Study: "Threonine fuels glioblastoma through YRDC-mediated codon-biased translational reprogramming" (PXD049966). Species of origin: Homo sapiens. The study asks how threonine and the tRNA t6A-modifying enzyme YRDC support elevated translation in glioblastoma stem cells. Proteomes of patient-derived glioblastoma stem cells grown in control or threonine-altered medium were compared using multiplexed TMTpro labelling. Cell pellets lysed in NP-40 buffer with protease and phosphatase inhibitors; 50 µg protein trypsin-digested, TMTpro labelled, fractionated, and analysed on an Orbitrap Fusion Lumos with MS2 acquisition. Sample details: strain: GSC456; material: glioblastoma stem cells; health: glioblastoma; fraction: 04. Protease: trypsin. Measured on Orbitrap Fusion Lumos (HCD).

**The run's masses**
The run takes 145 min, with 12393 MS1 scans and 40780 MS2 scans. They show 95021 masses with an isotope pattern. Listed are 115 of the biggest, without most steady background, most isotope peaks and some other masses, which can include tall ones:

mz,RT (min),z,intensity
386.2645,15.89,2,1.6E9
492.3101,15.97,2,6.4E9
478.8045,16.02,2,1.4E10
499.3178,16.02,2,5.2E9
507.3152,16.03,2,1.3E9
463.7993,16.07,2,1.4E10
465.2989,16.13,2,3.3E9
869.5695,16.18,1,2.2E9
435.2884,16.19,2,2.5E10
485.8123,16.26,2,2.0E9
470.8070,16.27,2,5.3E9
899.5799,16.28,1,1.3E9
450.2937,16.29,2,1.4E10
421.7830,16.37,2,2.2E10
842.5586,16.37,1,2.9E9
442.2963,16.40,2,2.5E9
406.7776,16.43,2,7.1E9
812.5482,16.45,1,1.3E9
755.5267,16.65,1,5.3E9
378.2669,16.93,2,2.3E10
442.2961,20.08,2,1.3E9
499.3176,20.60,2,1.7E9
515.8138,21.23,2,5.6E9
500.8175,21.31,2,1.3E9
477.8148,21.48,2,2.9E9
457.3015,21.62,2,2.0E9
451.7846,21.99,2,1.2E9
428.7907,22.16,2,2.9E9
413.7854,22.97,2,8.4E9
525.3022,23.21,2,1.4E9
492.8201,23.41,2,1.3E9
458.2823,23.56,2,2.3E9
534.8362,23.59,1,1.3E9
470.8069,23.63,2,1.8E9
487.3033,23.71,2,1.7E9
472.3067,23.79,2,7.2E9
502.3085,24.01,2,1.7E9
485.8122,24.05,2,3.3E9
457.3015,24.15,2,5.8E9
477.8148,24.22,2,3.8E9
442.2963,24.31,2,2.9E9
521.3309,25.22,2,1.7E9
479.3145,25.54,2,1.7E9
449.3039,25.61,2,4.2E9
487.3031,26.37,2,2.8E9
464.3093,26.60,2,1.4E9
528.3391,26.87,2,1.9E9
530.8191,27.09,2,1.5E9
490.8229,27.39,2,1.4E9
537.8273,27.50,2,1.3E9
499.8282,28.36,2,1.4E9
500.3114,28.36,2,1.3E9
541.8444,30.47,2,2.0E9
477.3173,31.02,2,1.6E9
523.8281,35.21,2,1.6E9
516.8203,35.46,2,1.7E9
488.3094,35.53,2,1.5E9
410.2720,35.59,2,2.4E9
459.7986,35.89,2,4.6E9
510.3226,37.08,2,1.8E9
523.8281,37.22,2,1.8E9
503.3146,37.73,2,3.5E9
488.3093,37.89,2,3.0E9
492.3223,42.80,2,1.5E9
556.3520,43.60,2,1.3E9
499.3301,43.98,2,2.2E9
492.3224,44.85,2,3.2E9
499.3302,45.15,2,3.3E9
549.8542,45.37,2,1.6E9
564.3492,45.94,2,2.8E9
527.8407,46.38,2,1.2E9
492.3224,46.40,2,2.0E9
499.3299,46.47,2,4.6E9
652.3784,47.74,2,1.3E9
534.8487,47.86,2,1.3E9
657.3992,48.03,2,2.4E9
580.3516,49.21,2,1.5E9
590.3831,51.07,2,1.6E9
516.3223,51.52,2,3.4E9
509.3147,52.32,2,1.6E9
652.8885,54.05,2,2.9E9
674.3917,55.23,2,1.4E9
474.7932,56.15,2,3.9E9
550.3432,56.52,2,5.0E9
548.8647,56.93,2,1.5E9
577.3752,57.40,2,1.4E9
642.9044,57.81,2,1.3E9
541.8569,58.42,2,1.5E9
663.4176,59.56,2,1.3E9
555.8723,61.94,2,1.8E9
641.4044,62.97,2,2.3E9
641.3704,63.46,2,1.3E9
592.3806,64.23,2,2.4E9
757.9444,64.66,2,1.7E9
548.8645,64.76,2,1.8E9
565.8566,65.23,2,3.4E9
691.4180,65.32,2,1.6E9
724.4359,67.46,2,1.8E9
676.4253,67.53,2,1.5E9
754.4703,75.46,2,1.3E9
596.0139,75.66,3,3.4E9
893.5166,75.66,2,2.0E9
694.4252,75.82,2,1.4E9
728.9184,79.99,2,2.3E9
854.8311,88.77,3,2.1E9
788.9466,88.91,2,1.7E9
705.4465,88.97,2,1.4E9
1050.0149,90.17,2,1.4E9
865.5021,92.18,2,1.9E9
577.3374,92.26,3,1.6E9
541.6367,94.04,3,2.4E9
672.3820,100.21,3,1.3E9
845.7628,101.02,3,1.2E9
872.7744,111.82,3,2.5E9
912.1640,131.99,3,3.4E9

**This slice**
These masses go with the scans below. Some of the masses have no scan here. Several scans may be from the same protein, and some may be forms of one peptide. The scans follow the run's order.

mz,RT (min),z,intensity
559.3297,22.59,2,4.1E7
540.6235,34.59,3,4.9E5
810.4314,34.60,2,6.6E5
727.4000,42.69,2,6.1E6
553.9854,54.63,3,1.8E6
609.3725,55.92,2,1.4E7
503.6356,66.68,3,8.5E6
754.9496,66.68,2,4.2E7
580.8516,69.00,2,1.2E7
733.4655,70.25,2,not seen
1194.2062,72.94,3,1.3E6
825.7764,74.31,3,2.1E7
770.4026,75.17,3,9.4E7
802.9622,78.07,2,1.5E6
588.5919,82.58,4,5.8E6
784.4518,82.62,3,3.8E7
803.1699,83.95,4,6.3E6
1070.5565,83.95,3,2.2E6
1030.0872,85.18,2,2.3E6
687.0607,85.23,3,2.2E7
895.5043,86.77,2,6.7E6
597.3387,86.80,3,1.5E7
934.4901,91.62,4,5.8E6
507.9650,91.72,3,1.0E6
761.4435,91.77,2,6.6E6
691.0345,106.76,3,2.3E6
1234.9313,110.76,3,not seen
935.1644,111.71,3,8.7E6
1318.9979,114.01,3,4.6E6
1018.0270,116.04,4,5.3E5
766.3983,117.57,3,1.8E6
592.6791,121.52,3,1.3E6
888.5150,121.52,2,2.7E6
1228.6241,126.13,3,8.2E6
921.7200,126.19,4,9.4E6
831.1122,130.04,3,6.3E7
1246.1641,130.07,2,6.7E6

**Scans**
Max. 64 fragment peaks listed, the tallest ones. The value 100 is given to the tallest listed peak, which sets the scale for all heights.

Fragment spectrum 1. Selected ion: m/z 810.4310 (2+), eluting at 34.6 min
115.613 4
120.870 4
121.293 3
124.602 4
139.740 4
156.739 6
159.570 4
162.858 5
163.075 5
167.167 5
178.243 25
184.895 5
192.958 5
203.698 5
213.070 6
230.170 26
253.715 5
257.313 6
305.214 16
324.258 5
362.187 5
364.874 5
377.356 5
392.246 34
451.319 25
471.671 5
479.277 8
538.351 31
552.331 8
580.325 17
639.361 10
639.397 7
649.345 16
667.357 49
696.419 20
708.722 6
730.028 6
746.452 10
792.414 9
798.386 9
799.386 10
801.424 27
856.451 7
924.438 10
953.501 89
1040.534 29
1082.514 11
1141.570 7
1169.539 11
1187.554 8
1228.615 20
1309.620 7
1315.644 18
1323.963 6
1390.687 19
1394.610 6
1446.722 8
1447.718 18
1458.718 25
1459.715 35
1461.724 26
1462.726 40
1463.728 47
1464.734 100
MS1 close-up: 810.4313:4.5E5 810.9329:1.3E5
Fragment matches: y_1 +K(+304.21) 451.319; y_2 +S 538.351; y_3 +T 639.397; y_4 +G 696.419; y_5 +C(+57.02) 856.451; y_6 +P 953.501; y_7 +S 1040.534; y_9 +ST 1228.615; b_1 +(+304.21)-S 392.246; b_2 +S 479.277; b_3 +T 580.325; b_4 +S 667.357; b_6 +PC(+57.02) 924.438; b_8 +GT 1082.514; b_9 +S 1169.539; b_4-H2O 649.345; a_3 552.331; a_4 639.361; prec-H2O(2+) 801.424; cleaved tag 305.214
What it could be: {"(+304.21)-SSTSPC(+57.02)GTSK(+304.21)": 0.99}
Source protein: Nuclear receptor corepressor 1 (NCOR1, O75376)

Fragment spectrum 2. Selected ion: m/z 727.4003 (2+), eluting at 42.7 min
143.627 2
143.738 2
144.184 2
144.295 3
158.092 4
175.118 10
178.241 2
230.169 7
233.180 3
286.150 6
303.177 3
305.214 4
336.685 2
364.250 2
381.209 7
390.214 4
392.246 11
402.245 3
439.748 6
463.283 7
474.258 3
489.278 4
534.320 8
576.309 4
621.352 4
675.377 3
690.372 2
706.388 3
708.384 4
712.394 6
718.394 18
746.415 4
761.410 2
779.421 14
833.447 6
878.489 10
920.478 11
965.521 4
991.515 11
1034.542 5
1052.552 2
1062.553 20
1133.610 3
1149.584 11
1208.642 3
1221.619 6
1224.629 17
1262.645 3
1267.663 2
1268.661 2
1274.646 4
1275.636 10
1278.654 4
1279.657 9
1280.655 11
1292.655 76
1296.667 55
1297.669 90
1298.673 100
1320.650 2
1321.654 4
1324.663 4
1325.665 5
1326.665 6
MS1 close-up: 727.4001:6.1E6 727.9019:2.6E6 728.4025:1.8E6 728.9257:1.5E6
Fragment matches: y_1 +R 175.118; y_3 +GA 303.177; y_4 +V 402.245; y_5 +S 489.278; y_6 +S 576.309; y_7 +V 675.377; y_8 +A 746.415; y_9 +S 833.447; y_10 +S 920.478; y_11 +A 991.515; y_12 +A 1062.553; b_1 +(+304.21)-S 392.246; b_2 +A 463.283; b_3 +A 534.320; b_4 +S 621.352; b_5 +S 708.384; b_6 +A 779.421; b_7 +V 878.489; b_8 +S 965.521; b_9 +S 1052.552; b_11 +VG 1208.642; y_1-NH3 158.092; y_3-NH3 286.150; b_5-H2O 690.372; b_6-H2O 761.410; b_9-H2O 1034.542; b_10-H2O 1133.610; a_1 364.250; prec-H2O(2+) 718.394; cleaved tag 305.214
What it could be: {"(+304.21)-SAASSAVSSVGAR": 0.99}
Source protein: Polycystin-2 (PKD2, Q13563)

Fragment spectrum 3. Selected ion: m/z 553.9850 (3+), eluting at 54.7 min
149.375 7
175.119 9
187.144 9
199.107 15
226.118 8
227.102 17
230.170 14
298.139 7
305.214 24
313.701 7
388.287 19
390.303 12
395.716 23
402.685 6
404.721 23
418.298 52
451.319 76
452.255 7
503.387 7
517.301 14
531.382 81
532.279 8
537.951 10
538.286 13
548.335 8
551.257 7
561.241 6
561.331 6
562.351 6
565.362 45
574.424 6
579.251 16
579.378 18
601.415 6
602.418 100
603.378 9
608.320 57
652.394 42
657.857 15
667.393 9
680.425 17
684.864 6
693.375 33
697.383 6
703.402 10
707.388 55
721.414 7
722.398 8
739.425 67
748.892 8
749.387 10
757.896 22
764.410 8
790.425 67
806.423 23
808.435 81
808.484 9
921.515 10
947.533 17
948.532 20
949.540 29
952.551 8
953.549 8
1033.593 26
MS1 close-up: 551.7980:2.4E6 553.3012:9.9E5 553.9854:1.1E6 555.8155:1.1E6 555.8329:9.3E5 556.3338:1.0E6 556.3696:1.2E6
Fragment matches: y_1 +K(+304.21) 451.319; y_2 +N 565.362; y_3 +S 652.394; y_4 +S 739.425; y_6 +TI 953.549; b_3 +(+304.21)-TSD 608.320; b_4 +V 707.388; b_5 +T 808.435; b_6 +I 921.515; y_2-NH3 548.335; y_4-H2O 721.414; y_4-NH3 722.398; b_5-H2O 790.425; cleaved tag 305.214
What it could be: {"(+304.21)-TSDVTISSNK(+304.21)": 0.99}
Source protein: Nuclear receptor corepressor 1 (NCOR1, O75376)

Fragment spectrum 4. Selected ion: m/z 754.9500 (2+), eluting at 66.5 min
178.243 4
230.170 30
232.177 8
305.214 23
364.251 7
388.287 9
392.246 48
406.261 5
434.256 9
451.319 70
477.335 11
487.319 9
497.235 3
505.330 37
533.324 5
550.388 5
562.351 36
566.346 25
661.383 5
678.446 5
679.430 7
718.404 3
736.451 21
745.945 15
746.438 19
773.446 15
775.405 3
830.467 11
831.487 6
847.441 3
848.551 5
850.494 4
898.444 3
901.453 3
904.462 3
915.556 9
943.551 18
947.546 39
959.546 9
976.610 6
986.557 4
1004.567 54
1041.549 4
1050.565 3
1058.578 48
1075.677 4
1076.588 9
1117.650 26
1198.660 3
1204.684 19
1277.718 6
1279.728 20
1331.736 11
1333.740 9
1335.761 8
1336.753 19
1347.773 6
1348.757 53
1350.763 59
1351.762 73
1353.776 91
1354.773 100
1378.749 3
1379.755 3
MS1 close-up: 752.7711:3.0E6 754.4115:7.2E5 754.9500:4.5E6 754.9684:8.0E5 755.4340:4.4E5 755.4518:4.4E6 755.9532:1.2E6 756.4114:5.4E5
Fragment matches: y_1 +K(+304.21) 451.319; y_2 +D 566.346; y_3 +L 679.430; y_4 +G 736.451; y_5 +N 850.494; y_6 +P 947.546; y_7 +G 1004.567; y_8 +L 1117.650; b_1 +(+304.21)-S 392.246; b_2 +L 505.330; b_3 +G 562.351; b_5 +PN 773.446; b_6 +G 830.467; b_7 +L 943.551; b_8 +D 1058.578; y_7-H2O 986.557; b_2-H2O 487.319; b_8-NH3 1041.549; a_1 364.251; a_2 477.335; a_7 915.556; prec-H2O(2+) 745.945; prec-NH3(2+) 746.438; PNGLD internal 497.235; cleaved tag 305.214
What it could be: {"(+304.21)-SLGPNGLDK(+304.21)": 0.99}
Source protein: T-complex protein 1 subunit epsilon (CCT5, P48643)

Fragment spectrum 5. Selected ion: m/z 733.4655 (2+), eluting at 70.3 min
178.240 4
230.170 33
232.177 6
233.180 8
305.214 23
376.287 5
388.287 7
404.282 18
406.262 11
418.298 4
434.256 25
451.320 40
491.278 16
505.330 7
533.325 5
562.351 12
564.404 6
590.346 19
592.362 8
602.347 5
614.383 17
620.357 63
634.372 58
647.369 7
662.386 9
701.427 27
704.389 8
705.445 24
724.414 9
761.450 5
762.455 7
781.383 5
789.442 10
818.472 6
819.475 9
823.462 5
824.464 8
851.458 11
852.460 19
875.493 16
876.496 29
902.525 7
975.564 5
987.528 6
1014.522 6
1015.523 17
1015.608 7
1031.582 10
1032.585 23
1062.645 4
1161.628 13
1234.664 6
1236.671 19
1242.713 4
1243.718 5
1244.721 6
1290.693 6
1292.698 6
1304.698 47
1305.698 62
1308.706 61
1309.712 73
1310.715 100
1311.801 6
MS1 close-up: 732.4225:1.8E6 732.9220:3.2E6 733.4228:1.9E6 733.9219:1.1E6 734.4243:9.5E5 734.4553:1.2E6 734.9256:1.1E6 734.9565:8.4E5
Fragment matches: y_1 +K(+304.21) 451.320; y_2 +L 564.404; y_6 1062.645; b_1 +(+304.21)-V 404.282; b_2 +E 533.325; b_4 +QQ 789.442; b_5 +I 902.525; b_6 +L 1015.608; a_1 376.287; a_2 505.330; cleaved tag 305.214
What it could be: {"(+304.21)-VEQQILK(+304.21)": 0.90}
Source protein: Nuclear receptor corepressor 1 (NCOR1, O75376) (or a close relative)
Likely interfering peptide: (+304.21)-EGVGGFYK(+304.21)/2 at m/z 732.92, with b_2 491.278; b_3 590.346; y_2 614.383; b_4 647.369; b_5 704.389; y_3 761.450; y_4 818.472; b_6 851.458; y_5 875.493; b_7 1014.522; y_7 1031.582

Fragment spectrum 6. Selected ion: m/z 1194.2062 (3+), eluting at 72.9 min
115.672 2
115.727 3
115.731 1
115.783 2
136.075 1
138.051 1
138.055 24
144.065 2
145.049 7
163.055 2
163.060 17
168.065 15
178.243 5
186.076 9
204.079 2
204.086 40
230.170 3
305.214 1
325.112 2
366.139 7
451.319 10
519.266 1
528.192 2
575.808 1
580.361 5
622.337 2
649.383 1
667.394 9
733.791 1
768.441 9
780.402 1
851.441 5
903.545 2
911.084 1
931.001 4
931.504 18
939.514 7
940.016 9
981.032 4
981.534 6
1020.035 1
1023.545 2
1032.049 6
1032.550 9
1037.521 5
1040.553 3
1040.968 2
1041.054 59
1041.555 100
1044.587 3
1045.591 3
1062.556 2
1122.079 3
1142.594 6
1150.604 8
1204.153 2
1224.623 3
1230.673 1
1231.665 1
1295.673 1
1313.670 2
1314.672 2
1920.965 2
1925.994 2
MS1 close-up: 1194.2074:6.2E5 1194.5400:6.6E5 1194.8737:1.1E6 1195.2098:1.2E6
Fragment matches: y_1 +K(+304.21) 451.319; y_2 +E 580.361; y_3 +S 667.394; y_4 +T 768.441; y_5 +Y 931.504; y_6 +I 1044.587; y_7 +W 1230.673; y_3-H2O 649.383; oxonium HexNAc fragment 138.055; oxonium HexNAc fragment 144.065; oxonium HexNAc-2H2O 168.065; oxonium HexNAc-H2O 186.076; oxonium HexNAc 204.086; oxonium HexHexNAc 366.139; oxonium Hex2HexNAc 528.192; Y0(2+) 939.514; Y1(2+) 1041.054; Y2(2+) 1142.594; immonium Y 136.075; cleaved tag 305.214; Y0(2+) M+1 940.016; Y1(2+) M+1 1041.555; y_6 M+1 1045.591; y_7 M+1 1231.665
What it could be: {"(+304.21)-N(+1702.58)GTAWIYTSEK(+304.21)": 0.90}
Source protein: Polycystin-2 (PKD2, Q13563)

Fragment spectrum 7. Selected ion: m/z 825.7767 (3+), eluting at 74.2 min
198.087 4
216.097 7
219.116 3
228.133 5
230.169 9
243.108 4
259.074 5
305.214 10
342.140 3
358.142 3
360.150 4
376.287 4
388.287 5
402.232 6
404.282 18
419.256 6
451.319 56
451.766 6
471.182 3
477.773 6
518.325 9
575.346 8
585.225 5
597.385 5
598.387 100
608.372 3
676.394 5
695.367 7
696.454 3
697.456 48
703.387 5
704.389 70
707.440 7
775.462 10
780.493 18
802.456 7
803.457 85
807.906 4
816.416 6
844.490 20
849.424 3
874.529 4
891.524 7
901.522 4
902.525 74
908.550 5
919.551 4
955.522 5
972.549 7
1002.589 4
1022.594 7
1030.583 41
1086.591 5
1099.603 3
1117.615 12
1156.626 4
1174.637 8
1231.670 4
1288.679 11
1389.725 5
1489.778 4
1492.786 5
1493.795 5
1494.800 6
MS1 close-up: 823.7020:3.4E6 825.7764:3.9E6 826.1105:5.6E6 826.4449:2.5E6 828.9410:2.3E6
Fragment matches: y_1 +K(+304.21) 451.319; y_2 +F 598.387; y_3 +V 697.456; y_4 +M(+15.99) 844.490; y_5 +Q 972.549; y_6 +N 1086.591; b_1 +(+304.21)-V 404.282; b_2 +N 518.325; b_3 +G 575.346; b_4 +E 704.389; b_5 +V 803.457; b_6 +V 902.525; b_7 +Q 1030.583; b_8 +S 1117.615; b_9 +G 1174.637; b_10 +N 1288.679; b_11 +T 1389.725; y_4-CH4SO 780.493; y_5-CH4SO 908.550; y_5-NH3 955.522; y_6-CH4SO 1022.594; b_8-H2O 1099.603; b_9-H2O 1156.626; a_1 376.287; a_4 676.394; a_5 775.462; a_6 874.529; a_7 1002.589; QS-H2O internal 198.087; QS internal 216.097; VQ internal 228.133; NQ internal 243.108; SGNT internal 360.150; cleaved tag 305.214
What it could be: {"(+304.21)-VNGEVVQSGNTNQM(+15.99)VFK(+304.21)": 0.99}
Source protein: Oxaloacetate tautomerase FAHD2A, mitochondrial (FAHD2A, Q96GK7)

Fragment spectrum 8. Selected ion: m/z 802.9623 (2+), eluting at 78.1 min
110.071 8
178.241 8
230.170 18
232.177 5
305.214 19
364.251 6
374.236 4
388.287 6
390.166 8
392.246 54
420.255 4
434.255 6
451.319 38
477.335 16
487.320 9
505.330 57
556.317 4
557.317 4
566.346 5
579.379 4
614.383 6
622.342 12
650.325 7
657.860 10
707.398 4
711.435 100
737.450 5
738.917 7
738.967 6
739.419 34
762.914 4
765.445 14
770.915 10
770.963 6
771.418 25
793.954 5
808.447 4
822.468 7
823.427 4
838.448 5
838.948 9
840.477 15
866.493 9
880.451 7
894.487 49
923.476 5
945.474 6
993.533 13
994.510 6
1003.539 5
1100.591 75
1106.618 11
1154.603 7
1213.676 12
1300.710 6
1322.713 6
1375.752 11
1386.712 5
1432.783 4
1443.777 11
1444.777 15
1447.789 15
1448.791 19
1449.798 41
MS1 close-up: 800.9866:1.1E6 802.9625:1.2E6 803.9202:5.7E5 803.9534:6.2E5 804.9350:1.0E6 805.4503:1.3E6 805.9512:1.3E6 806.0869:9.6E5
Fragment matches: y_1 +K(+304.21) 451.319; y_2 +Y 614.383; y_3 +P 711.435; y_4 +E 840.477; y_5 +Y 1003.539; y_6 +P 1100.591; y_7 +L 1213.676; b_1 +(+304.21)-S 392.246; b_2 +L 505.330; b_4 +PY 765.445; b_5 +E 894.487; b_7 +PY 1154.603; y_4-H2O 822.468; b_2-H2O 487.320; a_1 364.251; a_2 477.335; a_4 737.450; a_5 866.493; prec-H2O(2+) 793.954; PYE internal 390.166; cleaved tag 305.214
What it could be: {"(+304.21)-SLPYEPYK(+304.21)": 0.99}
Source protein: Macrophage immunometabolism regulator (MACIR, Q96GV9)

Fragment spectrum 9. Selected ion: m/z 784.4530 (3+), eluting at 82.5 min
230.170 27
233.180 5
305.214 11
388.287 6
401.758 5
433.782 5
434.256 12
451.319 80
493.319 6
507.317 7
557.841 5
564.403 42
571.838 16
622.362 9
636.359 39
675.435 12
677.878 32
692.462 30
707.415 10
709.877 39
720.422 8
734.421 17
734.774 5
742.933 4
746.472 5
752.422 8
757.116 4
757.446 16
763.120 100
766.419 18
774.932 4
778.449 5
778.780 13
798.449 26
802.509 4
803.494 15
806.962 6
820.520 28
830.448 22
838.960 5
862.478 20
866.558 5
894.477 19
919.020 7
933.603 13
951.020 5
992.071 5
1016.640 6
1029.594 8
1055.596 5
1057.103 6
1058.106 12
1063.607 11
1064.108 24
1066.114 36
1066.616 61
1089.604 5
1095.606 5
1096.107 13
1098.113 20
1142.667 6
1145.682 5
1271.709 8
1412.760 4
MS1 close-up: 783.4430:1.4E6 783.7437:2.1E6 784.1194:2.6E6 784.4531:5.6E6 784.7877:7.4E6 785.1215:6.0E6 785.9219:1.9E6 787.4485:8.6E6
Fragment matches: y_1 +K(+304.21) 451.319; y_2 +I 564.403; y_3 +Q 692.462; y_4 +Q 820.520; y_5 +I 933.603; b_1 +(+304.21)-E 434.256; b_2 +K(+304.21) 866.558; b_2(2+) 433.782; b_3(2+) +F 507.317; b_4 +E 1142.667; b_4(2+) 571.838; b_5 +E 1271.709; b_5(2+) 636.359; b_6(2+) +M(+15.99) 709.877; b_7(2+) +I 766.419; b_8(2+) +Q 830.448; b_9(2+) +Q 894.477; b_10(2+) +I 951.020; y_3-NH3 675.435; y_4-H2O 802.509; y_4-NH3 803.494; y_6-CH4SO 1016.640; y_6-NH3 1063.607; y_7-CH4SO 1145.682; prec-CH4SO(3+) 763.120; prec-H2O(3+) 778.449; prec-NH3(3+) 778.780; cleaved tag 305.214
What it could be: {"(+304.21)-EK(+304.21)FEEM(+15.99)IQQIK(+304.21)": 0.99}
Source protein: T-complex protein 1 subunit epsilon (CCT5, P48643)

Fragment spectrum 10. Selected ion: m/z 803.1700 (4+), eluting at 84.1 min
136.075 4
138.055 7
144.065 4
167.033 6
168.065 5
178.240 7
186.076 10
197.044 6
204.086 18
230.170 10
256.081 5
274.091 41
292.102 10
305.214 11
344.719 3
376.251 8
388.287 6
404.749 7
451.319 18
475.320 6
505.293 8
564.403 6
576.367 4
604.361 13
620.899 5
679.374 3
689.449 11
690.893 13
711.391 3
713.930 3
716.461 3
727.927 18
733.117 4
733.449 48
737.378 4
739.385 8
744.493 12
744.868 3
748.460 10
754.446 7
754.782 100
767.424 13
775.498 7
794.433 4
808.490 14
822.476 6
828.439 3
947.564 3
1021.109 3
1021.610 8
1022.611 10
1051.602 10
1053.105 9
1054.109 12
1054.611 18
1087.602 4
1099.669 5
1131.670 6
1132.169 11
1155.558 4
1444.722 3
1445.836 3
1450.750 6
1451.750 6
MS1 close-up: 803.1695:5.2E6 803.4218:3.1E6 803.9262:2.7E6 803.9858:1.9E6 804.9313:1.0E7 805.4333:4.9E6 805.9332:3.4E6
Fragment matches: y_1 +K(+304.21) 451.319; y_2 +I 564.403; y_4 +PM(+15.99) 808.490; y_4(2+) 404.749; y_5(2+) +K(+304.21) 620.899; y_8(2+) +PSA 748.460; b_1 +(+304.21)-A 376.251; b_2 +E 505.293; b_3 +V 604.361; b_4 +Y 767.424; b_8(2+) 727.927; y_4-CH4SO 744.493; y_8-CH4SO(2+) 716.461; a_3 576.367; oxonium HexNAc fragment 138.055; oxonium HexNAc fragment 144.065; oxonium HexNAc-2H2O 168.065; oxonium HexNAc-H2O 186.076; oxonium HexNAc 204.086; oxonium NeuAc-H2O 274.091; oxonium NeuAc 292.102; Y0(3+) 754.782; Y1(3+) 822.476; Y0(2+) 1131.670; immonium Y 136.075; cleaved tag 305.214; Y0(2+) M+1 1132.169
What it could be: {"(+304.21)-AEVYPS(+947.32)AK(+304.21)PM(+15.99)IK(+304.21)": 0.90}
Source protein: Golgi integral membrane protein 4 (GOLIM4, O00461)

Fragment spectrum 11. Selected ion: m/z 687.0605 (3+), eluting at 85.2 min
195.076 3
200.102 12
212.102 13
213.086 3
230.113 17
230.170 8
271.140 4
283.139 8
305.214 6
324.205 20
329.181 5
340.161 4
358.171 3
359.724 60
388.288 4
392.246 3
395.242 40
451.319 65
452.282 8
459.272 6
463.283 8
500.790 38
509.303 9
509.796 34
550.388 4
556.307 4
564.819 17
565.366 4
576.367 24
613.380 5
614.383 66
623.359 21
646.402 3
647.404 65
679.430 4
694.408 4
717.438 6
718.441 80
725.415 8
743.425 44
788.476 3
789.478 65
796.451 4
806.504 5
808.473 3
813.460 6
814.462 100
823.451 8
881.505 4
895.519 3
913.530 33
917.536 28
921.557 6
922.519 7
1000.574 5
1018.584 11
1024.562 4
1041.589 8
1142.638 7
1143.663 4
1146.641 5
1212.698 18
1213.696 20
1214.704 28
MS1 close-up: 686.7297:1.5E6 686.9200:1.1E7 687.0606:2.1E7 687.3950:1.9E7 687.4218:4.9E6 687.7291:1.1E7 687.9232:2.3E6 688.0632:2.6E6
Fragment matches: y_1 +K(+304.21) 451.319; y_2 +Y 614.383; y_3 +E 743.425; y_4 +A 814.462; y_5 +V 913.530; y_6 +Q 1041.589; y_7 +T 1142.638; b_1 +(+304.21)-S 392.246; b_2 +A 463.283; b_3 +L 576.367; b_4 +A 647.404; b_5 +A 718.441; b_6 +A 789.478; b_7 +Q 917.536; b_8 +T 1018.584; b_9 +Q 1146.641; y_3-H2O 725.415; y_4-H2O 796.451; y_5-H2O 895.519; y_6-NH3 1024.562; b_8-H2O 1000.574; AQ internal 200.102; QT-H2O internal 212.102; QT internal 230.113; AAQ internal 271.140; TQV internal 329.181; QTQ-H2O internal 340.161; QTQ internal 358.171; cleaved tag 305.214
What it could be: {"(+304.21)-SALAAAQTQVAEYK(+304.21)": 0.99}
Source protein: Golgi integral membrane protein 4 (GOLIM4, O00461)

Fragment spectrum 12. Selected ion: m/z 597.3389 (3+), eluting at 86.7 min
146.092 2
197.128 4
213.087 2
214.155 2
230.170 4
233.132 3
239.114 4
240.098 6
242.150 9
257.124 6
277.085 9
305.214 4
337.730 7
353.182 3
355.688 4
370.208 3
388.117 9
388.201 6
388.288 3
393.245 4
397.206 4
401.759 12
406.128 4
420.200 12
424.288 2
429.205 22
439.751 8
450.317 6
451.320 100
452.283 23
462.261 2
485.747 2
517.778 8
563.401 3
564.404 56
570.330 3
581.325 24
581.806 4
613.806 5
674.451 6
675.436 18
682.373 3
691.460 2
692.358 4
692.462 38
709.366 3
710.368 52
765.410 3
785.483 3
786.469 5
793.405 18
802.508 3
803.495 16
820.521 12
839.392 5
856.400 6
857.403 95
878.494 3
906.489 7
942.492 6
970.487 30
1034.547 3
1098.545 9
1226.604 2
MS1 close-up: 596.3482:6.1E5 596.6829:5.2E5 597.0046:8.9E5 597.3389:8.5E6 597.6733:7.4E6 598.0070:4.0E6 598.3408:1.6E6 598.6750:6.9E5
Relative to scan 9, this peptide measures about 561.34 Da lighter. The peaks in common include scan 9's y_1, y_2, y_3 and y_4. Moved by the same mass: that scan's b_4 to 581.325 (b_2 here), b_5 to 710.368 (b_3 here).
Fragment matches: y_1 +K(+304.21) 451.320; y_2 +I 564.404; y_3 +Q 692.462; y_4 +Q 820.521; b_1 +(+304.21)-F 452.283; b_2 +E 581.325; b_3 +E 710.368; b_4 +M(+15.99) 857.403; b_5 +I 970.487; b_6 +Q 1098.545; b_7 +Q 1226.604; y_3-H2O 674.451; y_3-NH3 675.436; y_4-H2O 802.508; y_4-NH3 803.495; b_3-H2O 692.358; b_4-CH4SO 793.405; b_4-H2O 839.392; b_5-CH4SO 906.489; b_6-CH4SO 1034.547; a_1 424.288; a_3 682.373; a_5 942.492; IQ-CO internal 214.155; IQ internal 242.150; QQ internal 257.124; EM(+15.99) internal 277.085; IQQ internal 370.208; EEM(+15.99)-H2O internal 388.117; EEM(+15.99) internal 406.128; cleaved tag 305.214
What it could be: {"(+304.21)-FEEM(+15.99)IQQIK(+304.21)": 0.99}
Source protein: T-complex protein 1 subunit epsilon (CCT5, P48643)

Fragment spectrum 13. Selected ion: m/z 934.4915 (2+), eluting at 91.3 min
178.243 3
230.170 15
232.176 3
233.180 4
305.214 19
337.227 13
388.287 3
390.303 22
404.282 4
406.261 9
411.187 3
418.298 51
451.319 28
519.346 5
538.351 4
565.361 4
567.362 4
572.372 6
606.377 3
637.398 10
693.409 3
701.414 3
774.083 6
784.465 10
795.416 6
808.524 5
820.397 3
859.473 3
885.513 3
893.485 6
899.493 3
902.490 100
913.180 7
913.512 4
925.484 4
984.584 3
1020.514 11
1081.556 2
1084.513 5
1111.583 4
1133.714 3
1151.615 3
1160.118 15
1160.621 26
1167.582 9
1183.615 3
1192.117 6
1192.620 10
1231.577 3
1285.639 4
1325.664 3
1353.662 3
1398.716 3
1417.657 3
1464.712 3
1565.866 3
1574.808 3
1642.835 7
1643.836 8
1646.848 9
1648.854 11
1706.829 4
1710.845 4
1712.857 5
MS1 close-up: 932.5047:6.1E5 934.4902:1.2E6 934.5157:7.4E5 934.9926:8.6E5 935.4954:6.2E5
Fragment matches: y_1 +K(+304.21) 451.319; y_2 +W 637.398; y_3 +F 784.465; y_4 +D 899.493; b_1 +(+304.21)-T 406.261; b_2 +L 519.346; b_3 +S 606.377; b_4 +S 693.409; b_7 +M(+15.99)ED 1084.513; b_8 +F 1231.577; b_9 +W 1417.657; y_8-CH4SO 1285.639; y_9-CH4SO 1398.716; b_7-CH4SO 1020.514; b_8-CH4SO 1167.582; b_9-CH4SO 1353.662; prec-CH4SO(2+) 902.490; prec-H2O(2+) 925.484; cleaved tag 305.214
What it could be: {"(+304.21)-TLSSM(+15.99)EDFWK(+304.21)": 0.99}
Source protein: Polycystin-2 (PKD2, Q13563)

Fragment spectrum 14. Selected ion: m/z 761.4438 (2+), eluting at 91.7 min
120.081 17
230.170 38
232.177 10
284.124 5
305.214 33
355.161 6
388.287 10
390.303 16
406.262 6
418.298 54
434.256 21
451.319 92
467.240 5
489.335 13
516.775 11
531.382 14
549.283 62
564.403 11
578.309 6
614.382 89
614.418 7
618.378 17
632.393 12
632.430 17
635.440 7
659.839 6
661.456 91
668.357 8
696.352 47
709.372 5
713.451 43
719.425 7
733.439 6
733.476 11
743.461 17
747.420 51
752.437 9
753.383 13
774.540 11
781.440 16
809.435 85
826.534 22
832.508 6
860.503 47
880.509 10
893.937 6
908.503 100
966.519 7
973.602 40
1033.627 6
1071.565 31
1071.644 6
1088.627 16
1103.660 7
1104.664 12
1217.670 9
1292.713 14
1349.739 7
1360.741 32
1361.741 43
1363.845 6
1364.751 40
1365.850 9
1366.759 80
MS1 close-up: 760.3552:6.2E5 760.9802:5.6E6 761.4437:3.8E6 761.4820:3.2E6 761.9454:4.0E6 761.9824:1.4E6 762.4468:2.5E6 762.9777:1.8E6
Fragment matches: y_1 +K(+304.21) 451.319; y_2 +Y 614.382; y_3 +V 713.451; y_4 +L 826.534; y_5 +F 973.602; y_6 +D 1088.627; b_1 +(+304.21)-E 434.256; b_2 +D 549.283; b_3 +F 696.352; b_4 +L 809.435; b_5 +V 908.503; b_6 +Y 1071.565; a_1 406.262; a_3 668.357; a_4 781.440; a_5 880.509; prec-H2O(2+) 752.437; immonium F 120.081; cleaved tag 305.214
What it could be: {"(+304.21)-EDFLVYK(+304.21)": 0.99}
Source protein: Golgi integral membrane protein 4 (GOLIM4, O00461)
Likely interfering peptide: (+304.21)-LAEEIPLK(+304.21)/2 at m/z 760.98, with b_2 489.335; y_2 564.403; b_3 618.378; y_3 661.456; b_4 747.420; y_4 774.540; b_5 860.503; y_7 1103.660

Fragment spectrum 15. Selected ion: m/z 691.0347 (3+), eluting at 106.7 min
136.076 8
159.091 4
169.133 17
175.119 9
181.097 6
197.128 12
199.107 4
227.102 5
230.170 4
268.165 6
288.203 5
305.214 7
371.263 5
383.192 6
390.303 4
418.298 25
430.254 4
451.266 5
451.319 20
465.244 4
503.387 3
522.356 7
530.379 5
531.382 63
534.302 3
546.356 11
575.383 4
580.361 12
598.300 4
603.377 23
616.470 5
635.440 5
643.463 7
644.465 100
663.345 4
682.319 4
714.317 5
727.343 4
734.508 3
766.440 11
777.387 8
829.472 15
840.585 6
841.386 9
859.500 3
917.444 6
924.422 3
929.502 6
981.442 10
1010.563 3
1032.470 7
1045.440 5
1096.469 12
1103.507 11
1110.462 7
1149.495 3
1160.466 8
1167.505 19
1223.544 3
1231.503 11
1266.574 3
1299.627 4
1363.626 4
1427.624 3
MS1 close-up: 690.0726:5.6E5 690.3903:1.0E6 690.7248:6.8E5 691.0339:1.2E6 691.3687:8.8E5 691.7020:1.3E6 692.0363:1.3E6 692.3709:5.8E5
Fragment matches: y_1 +R 175.119; y_2 +L 288.203; y_3 +Y 451.266; y_4 +M(+15.99) 598.300; y_5 +E 727.343; y_6 +N 841.386; y_8 +GM(+15.99) 1045.440; y_9 +D 1160.466; y_10 +A 1231.503; y_12 +PV 1427.624; y_12(2+) 714.317; b_1 +(+304.21)-L 418.298; b_2 +L 531.382; b_3 +I 644.465; b_5 +PV 840.585; y_4-CH4SO 534.302; y_5-CH4SO 663.345; y_6-CH4SO 777.387; y_7-CH4SO 924.422; y_8-CH4SO 981.442; y_9-CH4SO 1096.469; y_10-CH4SO 1167.505; y_11-CH4SO 1266.574; y_12-CH4SO 1363.626; y_12-CH4SO(2+) 682.319; a_1 390.303; a_2 503.387; a_3 616.470; PV-CO internal 169.133; PV internal 197.128; PVA internal 268.165; PVAD internal 383.192; immonium Y 136.076; cleaved tag 305.214
What it could be: {"(+304.21)-LLIPVADGM(+15.99)NEM(+15.99)YLR": 0.99}
Source protein: Fermitin family homolog 1 (FERMT1, Q9BQL6)

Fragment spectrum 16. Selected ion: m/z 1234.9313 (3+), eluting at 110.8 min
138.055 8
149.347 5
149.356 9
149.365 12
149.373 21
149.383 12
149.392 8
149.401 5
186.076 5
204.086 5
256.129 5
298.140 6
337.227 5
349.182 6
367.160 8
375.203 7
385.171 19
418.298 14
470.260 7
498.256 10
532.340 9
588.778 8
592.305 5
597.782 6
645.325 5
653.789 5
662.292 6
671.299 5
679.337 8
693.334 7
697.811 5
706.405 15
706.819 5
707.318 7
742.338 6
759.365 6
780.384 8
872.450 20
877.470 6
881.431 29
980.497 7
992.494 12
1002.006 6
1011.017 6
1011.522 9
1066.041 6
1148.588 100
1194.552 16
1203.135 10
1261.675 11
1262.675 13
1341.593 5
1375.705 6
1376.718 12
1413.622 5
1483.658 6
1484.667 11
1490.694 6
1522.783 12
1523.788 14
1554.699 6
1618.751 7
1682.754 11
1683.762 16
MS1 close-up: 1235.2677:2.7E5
Fragment matches: y_3 +SSR 349.182; y_6 +GSV 592.305; y_7 +S 679.337; y_8 +T 780.384; y_9 +T 881.431; y_10 +V 980.497; y_12 +PA 1148.588; y_13 +L 1261.675; y_14 +N 1375.705; y_15 +F 1522.783; b_1 +(+304.21)-L 418.298; b_2 +N 532.340; b_4 +SS 706.405; b_7 +GGG 877.470; b_8 +D 992.494; b_10 +SD 1194.552; b_11 +M(+15.99) 1341.593; b_13 +AA 1483.658; b_14 +A 1554.699; b_15 +Q 1682.754; y_20-NH3(2+) 1002.006; y_21-NH3(2+) 1066.041; b_14-CH4SO 1490.694; b_15-CH4SO 1618.751; PGT internal 256.129; IFN internal 375.203; PGTE internal 385.171; PAVTT internal 470.260; PGTEI internal 498.256; PGTEIF internal 645.325; y_13 M+1 1262.675; y_14 M+1 1376.718; b_13 M+1 1484.667; y_15 M+1 1523.788; b_15 M+1 1683.762
What it could be: {"(+304.21)-LNSSGGGDSDM(+15.99)AAAQPGTEIFNLPAVTTSGSVSSR as its M+1 isotope": 0.55, "(+304.21)-LNSSGGGDSDM(+15.99)AAAQPGTEIFN(+0.98)LPAVTTSGSVSSR": 0.35, "(+304.21)-LNSSGGGDSDM(+15.99)AAAQ(+0.98)PGTEIFNLPAVTTSGSVSSR": 0.10}
Source protein: Nuclear receptor corepressor 1 (NCOR1, O75376)

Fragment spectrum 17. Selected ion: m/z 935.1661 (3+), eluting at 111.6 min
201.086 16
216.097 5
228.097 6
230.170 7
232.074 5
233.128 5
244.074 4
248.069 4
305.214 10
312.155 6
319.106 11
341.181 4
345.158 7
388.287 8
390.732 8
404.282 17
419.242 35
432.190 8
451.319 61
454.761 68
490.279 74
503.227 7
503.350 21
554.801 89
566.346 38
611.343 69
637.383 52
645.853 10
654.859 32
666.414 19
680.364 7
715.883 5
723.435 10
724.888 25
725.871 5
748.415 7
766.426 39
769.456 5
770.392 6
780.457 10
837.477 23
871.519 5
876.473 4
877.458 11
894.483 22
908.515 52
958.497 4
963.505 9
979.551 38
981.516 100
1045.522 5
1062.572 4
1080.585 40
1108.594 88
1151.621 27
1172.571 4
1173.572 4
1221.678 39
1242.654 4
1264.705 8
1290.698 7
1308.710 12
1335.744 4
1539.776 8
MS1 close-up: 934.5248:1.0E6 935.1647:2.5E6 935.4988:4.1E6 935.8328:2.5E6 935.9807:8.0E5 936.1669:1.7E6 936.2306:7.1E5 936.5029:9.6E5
Fragment matches: y_1 +K(+304.21) 451.319; y_2 +D 566.346; y_3 +A 637.383; y_4 +E 766.426; y_5 +Q 894.483; y_6 +S 981.516; y_7 +V 1080.585; y_8 +A 1151.621; y_9 +L 1264.705; y_10 +A 1335.744; b_1 +(+304.21)-V 404.282; b_2 +V 503.350; b_3 +Y 666.414; b_4 +G 723.435; b_5 +G 780.457; b_6 +G 837.477; b_7 +A 908.515; b_8 +A 979.551; b_9 +E 1108.594; b_10 +I 1221.678; b_11 +S 1308.710; b_13 +C(+57.02)A 1539.776; y_4-H2O 748.415; y_5-H2O 876.473; y_5-NH3 877.458; y_6-H2O 963.505; y_7-H2O 1062.572; b_11-H2O 1290.698; AE internal 201.086; SQ internal 216.097; C(+57.02)A internal 232.074; SC(+57.02) internal 248.069; SC(+57.02)A internal 319.106; C(+57.02)AL internal 345.158; ISC(+57.02)A internal 432.190; cleaved tag 305.214
What it could be: {"(+304.21)-VVYGGGAAEISC(+57.02)ALAVSQEADK(+304.21)": 0.99}
Source protein: T-complex protein 1 subunit epsilon (CCT5, P48643)

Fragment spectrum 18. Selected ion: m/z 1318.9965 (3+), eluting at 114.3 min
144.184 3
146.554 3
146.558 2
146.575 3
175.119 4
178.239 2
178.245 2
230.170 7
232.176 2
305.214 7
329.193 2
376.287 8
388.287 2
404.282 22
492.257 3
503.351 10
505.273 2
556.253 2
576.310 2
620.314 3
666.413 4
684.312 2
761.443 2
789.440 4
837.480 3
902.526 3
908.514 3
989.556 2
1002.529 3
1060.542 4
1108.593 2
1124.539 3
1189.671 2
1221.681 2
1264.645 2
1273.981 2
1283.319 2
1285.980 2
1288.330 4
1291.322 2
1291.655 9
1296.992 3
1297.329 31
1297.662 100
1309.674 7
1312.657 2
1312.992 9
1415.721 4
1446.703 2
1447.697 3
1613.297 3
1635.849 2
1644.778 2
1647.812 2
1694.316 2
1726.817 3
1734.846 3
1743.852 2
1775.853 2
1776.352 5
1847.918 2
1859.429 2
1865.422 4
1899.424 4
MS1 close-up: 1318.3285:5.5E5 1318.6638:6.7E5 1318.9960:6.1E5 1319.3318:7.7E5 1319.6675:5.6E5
Compared with scan 17, this peptide measures about 1151.49 Da heavier. Recurring here: that scan's b_1, b_2, b_3, b_6, b_7, b_9 and b_10.
Fragment matches: y_1 +R 175.119; y_4 +YAM(+15.99) 556.253; y_5 +Q 684.312; y_9 1124.539; y_30(2+) 1726.817; y_31(2+) +V 1776.352; b_1 +(+304.21)-V 404.282; b_2 +V 503.351; b_3 +Y 666.413; b_6 +GGG 837.480; b_7 +A 908.514; b_9 +AE 1108.593; b_10 +I 1221.681; y_3-CH4SO 329.193; y_4-CH4SO 492.257; y_5-CH4SO 620.314; y_9-CH4SO 1060.542; a_1 376.287; prec-CH4SO(3+) 1297.662; prec-H2O(3+) 1312.992; cleaved tag 305.214
What it could be: {"(+304.21)-VVYGGGAAEISCALAVSQEADK(+304.21)CPTLEQYAM(+15.99)R": 0.90}
Source protein: T-complex protein 1 subunit epsilon (CCT5, P48643)

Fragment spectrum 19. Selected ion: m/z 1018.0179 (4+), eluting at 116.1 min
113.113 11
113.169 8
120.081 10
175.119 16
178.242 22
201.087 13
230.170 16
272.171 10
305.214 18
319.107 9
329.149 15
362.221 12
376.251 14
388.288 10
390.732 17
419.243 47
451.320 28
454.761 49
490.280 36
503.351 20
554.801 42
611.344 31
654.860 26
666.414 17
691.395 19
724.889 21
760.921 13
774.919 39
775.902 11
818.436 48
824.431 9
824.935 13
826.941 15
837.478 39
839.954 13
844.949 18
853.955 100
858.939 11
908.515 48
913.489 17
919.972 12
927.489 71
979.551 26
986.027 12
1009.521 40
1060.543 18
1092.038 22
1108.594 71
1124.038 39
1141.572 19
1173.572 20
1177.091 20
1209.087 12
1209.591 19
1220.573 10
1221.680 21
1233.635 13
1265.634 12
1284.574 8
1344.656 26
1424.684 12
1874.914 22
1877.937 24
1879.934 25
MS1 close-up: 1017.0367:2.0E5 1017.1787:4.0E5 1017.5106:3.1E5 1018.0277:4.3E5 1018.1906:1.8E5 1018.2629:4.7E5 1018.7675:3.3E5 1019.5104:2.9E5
Compared with scan 18, this peptide measures about 114.07 Da heavier. The peaks in common include scan 18's b_2, b_3, b_6, b_7, b_9, b_10 and y_1.
Fragment matches: y_1 +R 175.119; y_10 1284.574; y_11(2+) +K(+304.21) 858.939; y_16(2+) 1124.038; y_17(2+) +V 1173.572; y_18(2+) +A 1209.087; y_19(2+) +L 1265.634; y_22(2+) +SC(+57.02)A 1424.684; b_2 +(+304.21)-VV 503.351; b_3 +Y 666.414; b_6 +GGG 837.478; b_7 +A 908.515; b_8 +A 979.551; b_9 +E 1108.594; b_10 +I 1221.680; y_9-CH4SO 1060.543; y_10-CH4SO 1220.573; y_11-CH4SO(2+) 826.941; y_16-CH4SO(2+) 1092.038; y_17-CH4SO(2+) 1141.572; y_18-CH4SO(2+) 1177.091; y_19-CH4SO(2+) 1233.635; SC(+57.02)A internal 319.107; cleaved tag 305.214; y_18(2+) M+1 1209.591
What it could be: {"(+304.21)-VVYGGGAAEISC(+57.02)ALAVSQEADK(+304.21)C(+57.02)PTLEQYAM(+15.99)R": 0.90}
Source protein: T-complex protein 1 subunit epsilon (CCT5, P48643)

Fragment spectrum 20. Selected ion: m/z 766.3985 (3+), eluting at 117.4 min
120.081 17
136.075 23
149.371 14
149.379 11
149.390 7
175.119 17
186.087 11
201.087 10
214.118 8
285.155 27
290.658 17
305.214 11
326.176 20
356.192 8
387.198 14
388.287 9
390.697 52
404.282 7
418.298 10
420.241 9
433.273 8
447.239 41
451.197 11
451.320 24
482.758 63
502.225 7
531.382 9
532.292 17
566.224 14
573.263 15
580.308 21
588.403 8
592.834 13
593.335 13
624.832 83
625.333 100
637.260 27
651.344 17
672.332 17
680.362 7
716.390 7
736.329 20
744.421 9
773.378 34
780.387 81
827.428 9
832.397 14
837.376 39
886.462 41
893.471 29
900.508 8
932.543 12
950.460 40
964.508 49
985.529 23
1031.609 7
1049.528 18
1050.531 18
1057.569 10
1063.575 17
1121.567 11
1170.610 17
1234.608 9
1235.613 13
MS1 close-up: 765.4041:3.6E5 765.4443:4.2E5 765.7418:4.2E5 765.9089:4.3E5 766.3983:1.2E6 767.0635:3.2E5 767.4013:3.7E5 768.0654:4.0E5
Fragment matches: y_1 +R 175.119; y_3 +M(+15.99)E 451.197; y_4 +D 566.224; y_5 +A 637.260; y_6 +V 736.329; y_7 +T 837.376; y_8 +L 950.460; y_9 +V 1049.528; y_11 +NA 1234.608; b_1 +(+304.21)-Q 433.273; b_2 +M(+15.99) 580.308; b_3 +A 651.344; b_4 +E 780.387; b_5 +I 893.471; b_6 +A 964.508; b_7 +V 1063.575; y_3-CH4SO 387.198; y_4-CH4SO 502.225; y_5-CH4SO 573.263; y_6-CH4SO 672.332; y_7-CH4SO 773.378; y_8-CH4SO 886.462; y_9-CH4SO 985.529; y_11-CH4SO 1170.610; b_4-CH4SO 716.390; b_6-CH4SO 900.508; AVN internal 285.155; AVNA internal 356.192; cleaved tag 305.214; y_9 M+1 1050.531; y_11 M+1 1235.613
What it could be: {"(+304.21)-QM(+15.99)AEIAVNAVLTVADM(+15.99)ER": 0.99}
Source protein: T-complex protein 1 subunit epsilon (CCT5, P48643)

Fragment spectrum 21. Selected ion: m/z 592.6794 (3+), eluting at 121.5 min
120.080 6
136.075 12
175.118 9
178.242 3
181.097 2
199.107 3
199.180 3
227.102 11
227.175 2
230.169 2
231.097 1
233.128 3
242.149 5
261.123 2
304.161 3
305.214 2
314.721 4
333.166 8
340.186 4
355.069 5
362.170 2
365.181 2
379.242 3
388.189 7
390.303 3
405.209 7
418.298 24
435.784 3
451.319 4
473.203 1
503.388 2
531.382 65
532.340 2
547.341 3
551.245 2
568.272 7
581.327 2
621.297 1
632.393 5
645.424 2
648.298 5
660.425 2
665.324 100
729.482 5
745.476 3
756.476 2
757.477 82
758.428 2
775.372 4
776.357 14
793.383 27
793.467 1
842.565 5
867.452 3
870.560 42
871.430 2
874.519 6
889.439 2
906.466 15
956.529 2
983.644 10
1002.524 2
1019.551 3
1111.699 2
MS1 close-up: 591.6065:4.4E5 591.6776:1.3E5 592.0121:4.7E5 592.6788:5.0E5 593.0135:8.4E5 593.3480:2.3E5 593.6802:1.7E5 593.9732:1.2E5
Fragment matches: y_1 +R 175.118; y_2 +E 304.161; y_3 +T 405.209; y_4 +Y 568.272; y_5 +P 665.324; y_5(2+) 333.166; y_6 +Q 793.383; y_7 +L 906.466; y_8 +L 1019.551; b_1 +(+304.21)-L 418.298; b_2 +L 531.382; b_4 +PE 757.477; b_5 +L 870.560; b_6 +L 983.644; b_7 +Q 1111.699; y_4-NH3 551.245; y_5-NH3 648.298; y_6-H2O 775.372; y_6-NH3 776.357; y_7-NH3 889.439; y_8-NH3 1002.524; a_1 390.303; a_2 503.388; a_4 729.482; a_5 842.565; PE-CO internal 199.107; LL-CO internal 199.180; PE internal 227.102; LL internal 227.175; TE internal 231.097; PY-CO internal 233.128; LQ internal 242.149; PY internal 261.123; LPE internal 340.186; PYT internal 362.170; PELLQ internal 581.327; immonium Y 136.075; cleaved tag 305.214
What it could be: {"(+304.21)-LLPELLQPYTER": 0.99}
Source protein: Bifunctional coenzyme A synthase (COASY, Q13057)

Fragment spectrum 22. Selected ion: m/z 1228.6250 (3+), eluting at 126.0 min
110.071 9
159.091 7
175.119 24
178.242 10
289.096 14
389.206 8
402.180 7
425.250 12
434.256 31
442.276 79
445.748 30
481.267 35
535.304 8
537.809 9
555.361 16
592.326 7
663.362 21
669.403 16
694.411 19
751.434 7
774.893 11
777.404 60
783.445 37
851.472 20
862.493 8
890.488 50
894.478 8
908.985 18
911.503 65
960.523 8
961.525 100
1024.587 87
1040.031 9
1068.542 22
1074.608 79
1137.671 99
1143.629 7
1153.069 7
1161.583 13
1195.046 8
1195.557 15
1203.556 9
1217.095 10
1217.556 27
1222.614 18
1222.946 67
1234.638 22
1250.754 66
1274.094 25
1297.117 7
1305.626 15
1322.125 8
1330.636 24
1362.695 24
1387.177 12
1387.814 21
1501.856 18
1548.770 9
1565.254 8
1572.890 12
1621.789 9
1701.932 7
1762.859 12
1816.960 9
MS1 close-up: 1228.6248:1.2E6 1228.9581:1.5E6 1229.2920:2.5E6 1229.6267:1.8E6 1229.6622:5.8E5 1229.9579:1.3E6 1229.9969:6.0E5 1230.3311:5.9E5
Fragment matches: y_1 +R 175.119; y_4 +PAV 442.276; y_5 +L 555.361; y_6 +N 669.403; y_7 +N 783.445; y_8 +Q 911.503; y_9 +L 1024.587; y_10 +L 1137.671; y_11 +L 1250.754; y_12 +H 1387.814; y_12(2+) 694.411; y_13 +N 1501.856; y_13(2+) 751.434; y_14 +A 1572.890; y_15 +E 1701.932; y_15(2+) 851.472; y_16 +D 1816.960; y_16(2+) 908.985; y_18(2+) +FD 1040.031; y_19(2+) +G 1068.542; y_20(2+) +W 1161.583; y_22(2+) +C(+57.02)Q 1305.626; b_1 +(+304.21)-E 434.256; b_2 +T 535.304; b_3 +G 592.326; b_4 +A 663.362; b_5 +N 777.404; b_6 +L 890.488; b_7 +A 961.525; b_8 +I 1074.608; b_9 +C(+57.02) 1234.638; b_10 +Q 1362.695; b_11 +W 1548.770; b_19(2+) 1217.556; b_20(2+) +L 1274.094; b_21(2+) +L 1330.636; b_22(2+) +L 1387.177; b_25(2+) +QNN 1565.254; b_26(2+) +L 1621.789; y_4-NH3 425.250; y_8-NH3 894.478; y_20-NH3(2+) 1153.069; y_21-NH3(2+) 1217.095; y_22-NH3(2+) 1297.117; b_21-NH3(2+) 1322.125; a_6 862.493; prec-H2O(3+) 1222.614; prec-NH3(3+) 1222.946; C(+57.02)Q internal 289.096; IC(+57.02)Q internal 402.180; immonium H 110.071; immonium W 159.091
What it could be: {"(+304.21)-ETGANLAIC(+57.02)QWGFDDEANHLLLQNNLPAVR": 0.99}
Source protein: T-complex protein 1 subunit epsilon (CCT5, P48643)

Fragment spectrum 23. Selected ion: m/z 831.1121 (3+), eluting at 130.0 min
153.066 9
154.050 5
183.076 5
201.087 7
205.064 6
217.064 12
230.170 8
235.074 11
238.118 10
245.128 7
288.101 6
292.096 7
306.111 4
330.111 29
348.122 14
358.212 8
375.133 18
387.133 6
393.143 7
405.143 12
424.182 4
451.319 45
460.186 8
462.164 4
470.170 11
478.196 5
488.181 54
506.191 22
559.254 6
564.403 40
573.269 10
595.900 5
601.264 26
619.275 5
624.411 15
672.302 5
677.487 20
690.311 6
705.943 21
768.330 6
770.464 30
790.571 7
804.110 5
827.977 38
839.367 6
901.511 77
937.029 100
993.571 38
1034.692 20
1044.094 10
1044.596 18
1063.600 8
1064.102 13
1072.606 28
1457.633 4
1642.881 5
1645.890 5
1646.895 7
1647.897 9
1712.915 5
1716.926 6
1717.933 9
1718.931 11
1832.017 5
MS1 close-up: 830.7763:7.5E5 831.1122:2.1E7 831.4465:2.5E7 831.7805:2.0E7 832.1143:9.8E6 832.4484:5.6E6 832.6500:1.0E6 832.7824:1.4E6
Fragment matches: y_1 +K(+304.21) 451.319; y_2 +I 564.403; y_3 +I 677.487; y_4 +L 790.571; y_6 +PF 1034.692; y_7(2+) +R 595.900; y_8(2+) +G 624.411; y_9(2+) +Y 705.943; y_10(2+) +E 770.464; y_11(2+) +D 827.977; y_12(2+) +F 901.511; y_13(2+) +A 937.029; y_14(2+) +L 993.571; y_15(2+) +T 1044.094; y_16(2+) +G 1072.606; b_2 +(+42.01)-AS 201.087; b_3 +M(+15.99) 348.122; b_4 +G 405.143; b_5 +T 506.191; b_6 +L 619.275; b_7 +A 690.311; b_13 1457.633; y_16-H2O(2+) 1063.600; y_16-NH3(2+) 1064.102; b_2-H2O 183.076; b_3-H2O 330.111; b_4-H2O 387.133; b_5-H2O 488.181; b_6-H2O 601.264; b_7-H2O 672.302; a_5 478.196; M(+15.99)G internal 205.064; SM(+15.99)-H2O internal 217.064; SM(+15.99) internal 235.074; PF internal 245.128; M(+15.99)GT-H2O internal 288.101; SM(+15.99)G internal 292.096; M(+15.99)GT internal 306.111; PFL internal 358.212; SM(+15.99)GT internal 393.143; y_15(2+) M+1 1044.596
What it could be: {"(+42.01)-ASM(+15.99)GTLAFDEYGRPFLIIK(+304.21)": 0.99}
Source protein: T-complex protein 1 subunit epsilon (CCT5, P48643)

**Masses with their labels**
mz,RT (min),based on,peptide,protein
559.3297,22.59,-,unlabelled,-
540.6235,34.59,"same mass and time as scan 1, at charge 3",(+304.21)-SSTSPC(+57.02)GTSK(+304.21),NCOR1
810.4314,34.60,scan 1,(+304.21)-SSTSPC(+57.02)GTSK(+304.21),NCOR1
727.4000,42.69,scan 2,(+304.21)-SAASSAVSSVGAR,PKD2
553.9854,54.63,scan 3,(+304.21)-TSDVTISSNK(+304.21),NCOR1
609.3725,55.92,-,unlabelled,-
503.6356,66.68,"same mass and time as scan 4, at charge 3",(+304.21)-SLGPNGLDK(+304.21),CCT5
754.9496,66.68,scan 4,(+304.21)-SLGPNGLDK(+304.21),CCT5
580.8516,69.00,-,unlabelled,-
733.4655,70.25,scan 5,(+304.21)-VEQQILK(+304.21),NCOR1 (or a close relative)
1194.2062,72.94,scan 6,(+304.21)-N(+1702.58)GTAWIYTSEK(+304.21),PKD2
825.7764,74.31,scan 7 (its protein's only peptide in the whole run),(+304.21)-VNGEVVQSGNTNQM(+15.99)VFK(+304.21),FAHD2A (rests on one peptide)
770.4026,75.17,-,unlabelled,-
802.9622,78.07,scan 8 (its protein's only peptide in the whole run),(+304.21)-SLPYEPYK(+304.21),MACIR (rests on one peptide)
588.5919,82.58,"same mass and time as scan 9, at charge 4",(+304.21)-EK(+304.21)FEEM(+15.99)IQQIK(+304.21),CCT5
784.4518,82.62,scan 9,(+304.21)-EK(+304.21)FEEM(+15.99)IQQIK(+304.21),CCT5
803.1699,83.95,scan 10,(+304.21)-AEVYPS(+947.32)AK(+304.21)PM(+15.99)IK(+304.21),GOLIM4
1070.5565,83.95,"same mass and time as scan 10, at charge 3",(+304.21)-AEVYPS(+947.32)AK(+304.21)PM(+15.99)IK(+304.21),GOLIM4
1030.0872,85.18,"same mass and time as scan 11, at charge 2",(+304.21)-SALAAAQTQVAEYK(+304.21),GOLIM4
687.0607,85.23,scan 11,(+304.21)-SALAAAQTQVAEYK(+304.21),GOLIM4
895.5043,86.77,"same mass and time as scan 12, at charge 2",(+304.21)-FEEM(+15.99)IQQIK(+304.21),CCT5
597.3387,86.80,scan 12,(+304.21)-FEEM(+15.99)IQQIK(+304.21),CCT5
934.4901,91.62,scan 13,(+304.21)-TLSSM(+15.99)EDFWK(+304.21),PKD2
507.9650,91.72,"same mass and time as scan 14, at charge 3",(+304.21)-EDFLVYK(+304.21),GOLIM4
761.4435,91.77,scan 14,(+304.21)-EDFLVYK(+304.21),GOLIM4
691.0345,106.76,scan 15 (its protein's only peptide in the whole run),(+304.21)-LLIPVADGM(+15.99)NEM(+15.99)YLR,FERMT1 (rests on one peptide)
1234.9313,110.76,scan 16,(+304.21)-LNSSGGGDSDM(+15.99)AAAQPGTEIFNLPAVTTSGSVSSR as its M+1 isotope (uncertain),NCOR1
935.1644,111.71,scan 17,(+304.21)-VVYGGGAAEISC(+57.02)ALAVSQEADK(+304.21),CCT5
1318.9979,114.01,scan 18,(+304.21)-VVYGGGAAEISCALAVSQEADK(+304.21)CPTLEQYAM(+15.99)R,CCT5
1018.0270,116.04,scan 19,(+304.21)-VVYGGGAAEISC(+57.02)ALAVSQEADK(+304.21)C(+57.02)PTLEQYAM(+15.99)R,CCT5
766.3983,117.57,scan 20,(+304.21)-QM(+15.99)AEIAVNAVLTVADM(+15.99)ER,CCT5
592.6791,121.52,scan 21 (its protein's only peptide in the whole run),(+304.21)-LLPELLQPYTER,COASY (rests on one peptide)
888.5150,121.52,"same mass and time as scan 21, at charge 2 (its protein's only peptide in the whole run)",(+304.21)-LLPELLQPYTER,COASY (rests on one peptide)
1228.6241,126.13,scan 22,(+304.21)-ETGANLAIC(+57.02)QWGFDDEANHLLLQNNLPAVR,CCT5
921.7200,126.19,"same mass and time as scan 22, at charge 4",(+304.21)-ETGANLAIC(+57.02)QWGFDDEANHLLLQNNLPAVR,CCT5
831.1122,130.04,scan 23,(+42.01)-ASM(+15.99)GTLAFDEYGRPFLIIK(+304.21),CCT5
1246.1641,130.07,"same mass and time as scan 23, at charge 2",(+42.01)-ASM(+15.99)GTLAFDEYGRPFLIIK(+304.21),CCT5

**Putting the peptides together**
- Scans 1, 3, 5 and 16: 4 peptides of Nuclear receptor corepressor 1 (NCOR1, O75376). These scans cover residues 195-201, 989-998, 1502-1511 and 2216-2250 of its 2440 residues. 1 of the peptides could also come from a close relative.
- Scans 2, 6 and 13: 3 peptides of Polycystin-2 (PKD2, Q13563). These scans cover residues 125-137, 272-281 and 362-372 of its 968 residues.
- Scans 4, 9, 12, 17, 18, 19, 20, 22 and 23: 8 peptides of T-complex protein 1 subunit epsilon (CCT5, P48643). These scans cover residues 2-20, 51-59, 184-201, 283-323 and 418-449 of its 541 residues.
- Scans 10, 11 and 14: 3 peptides of Golgi integral membrane protein 4 (GOLIM4, O00461). These scans cover residues 87-93, 222-235 and 391-402 of its 696 residues.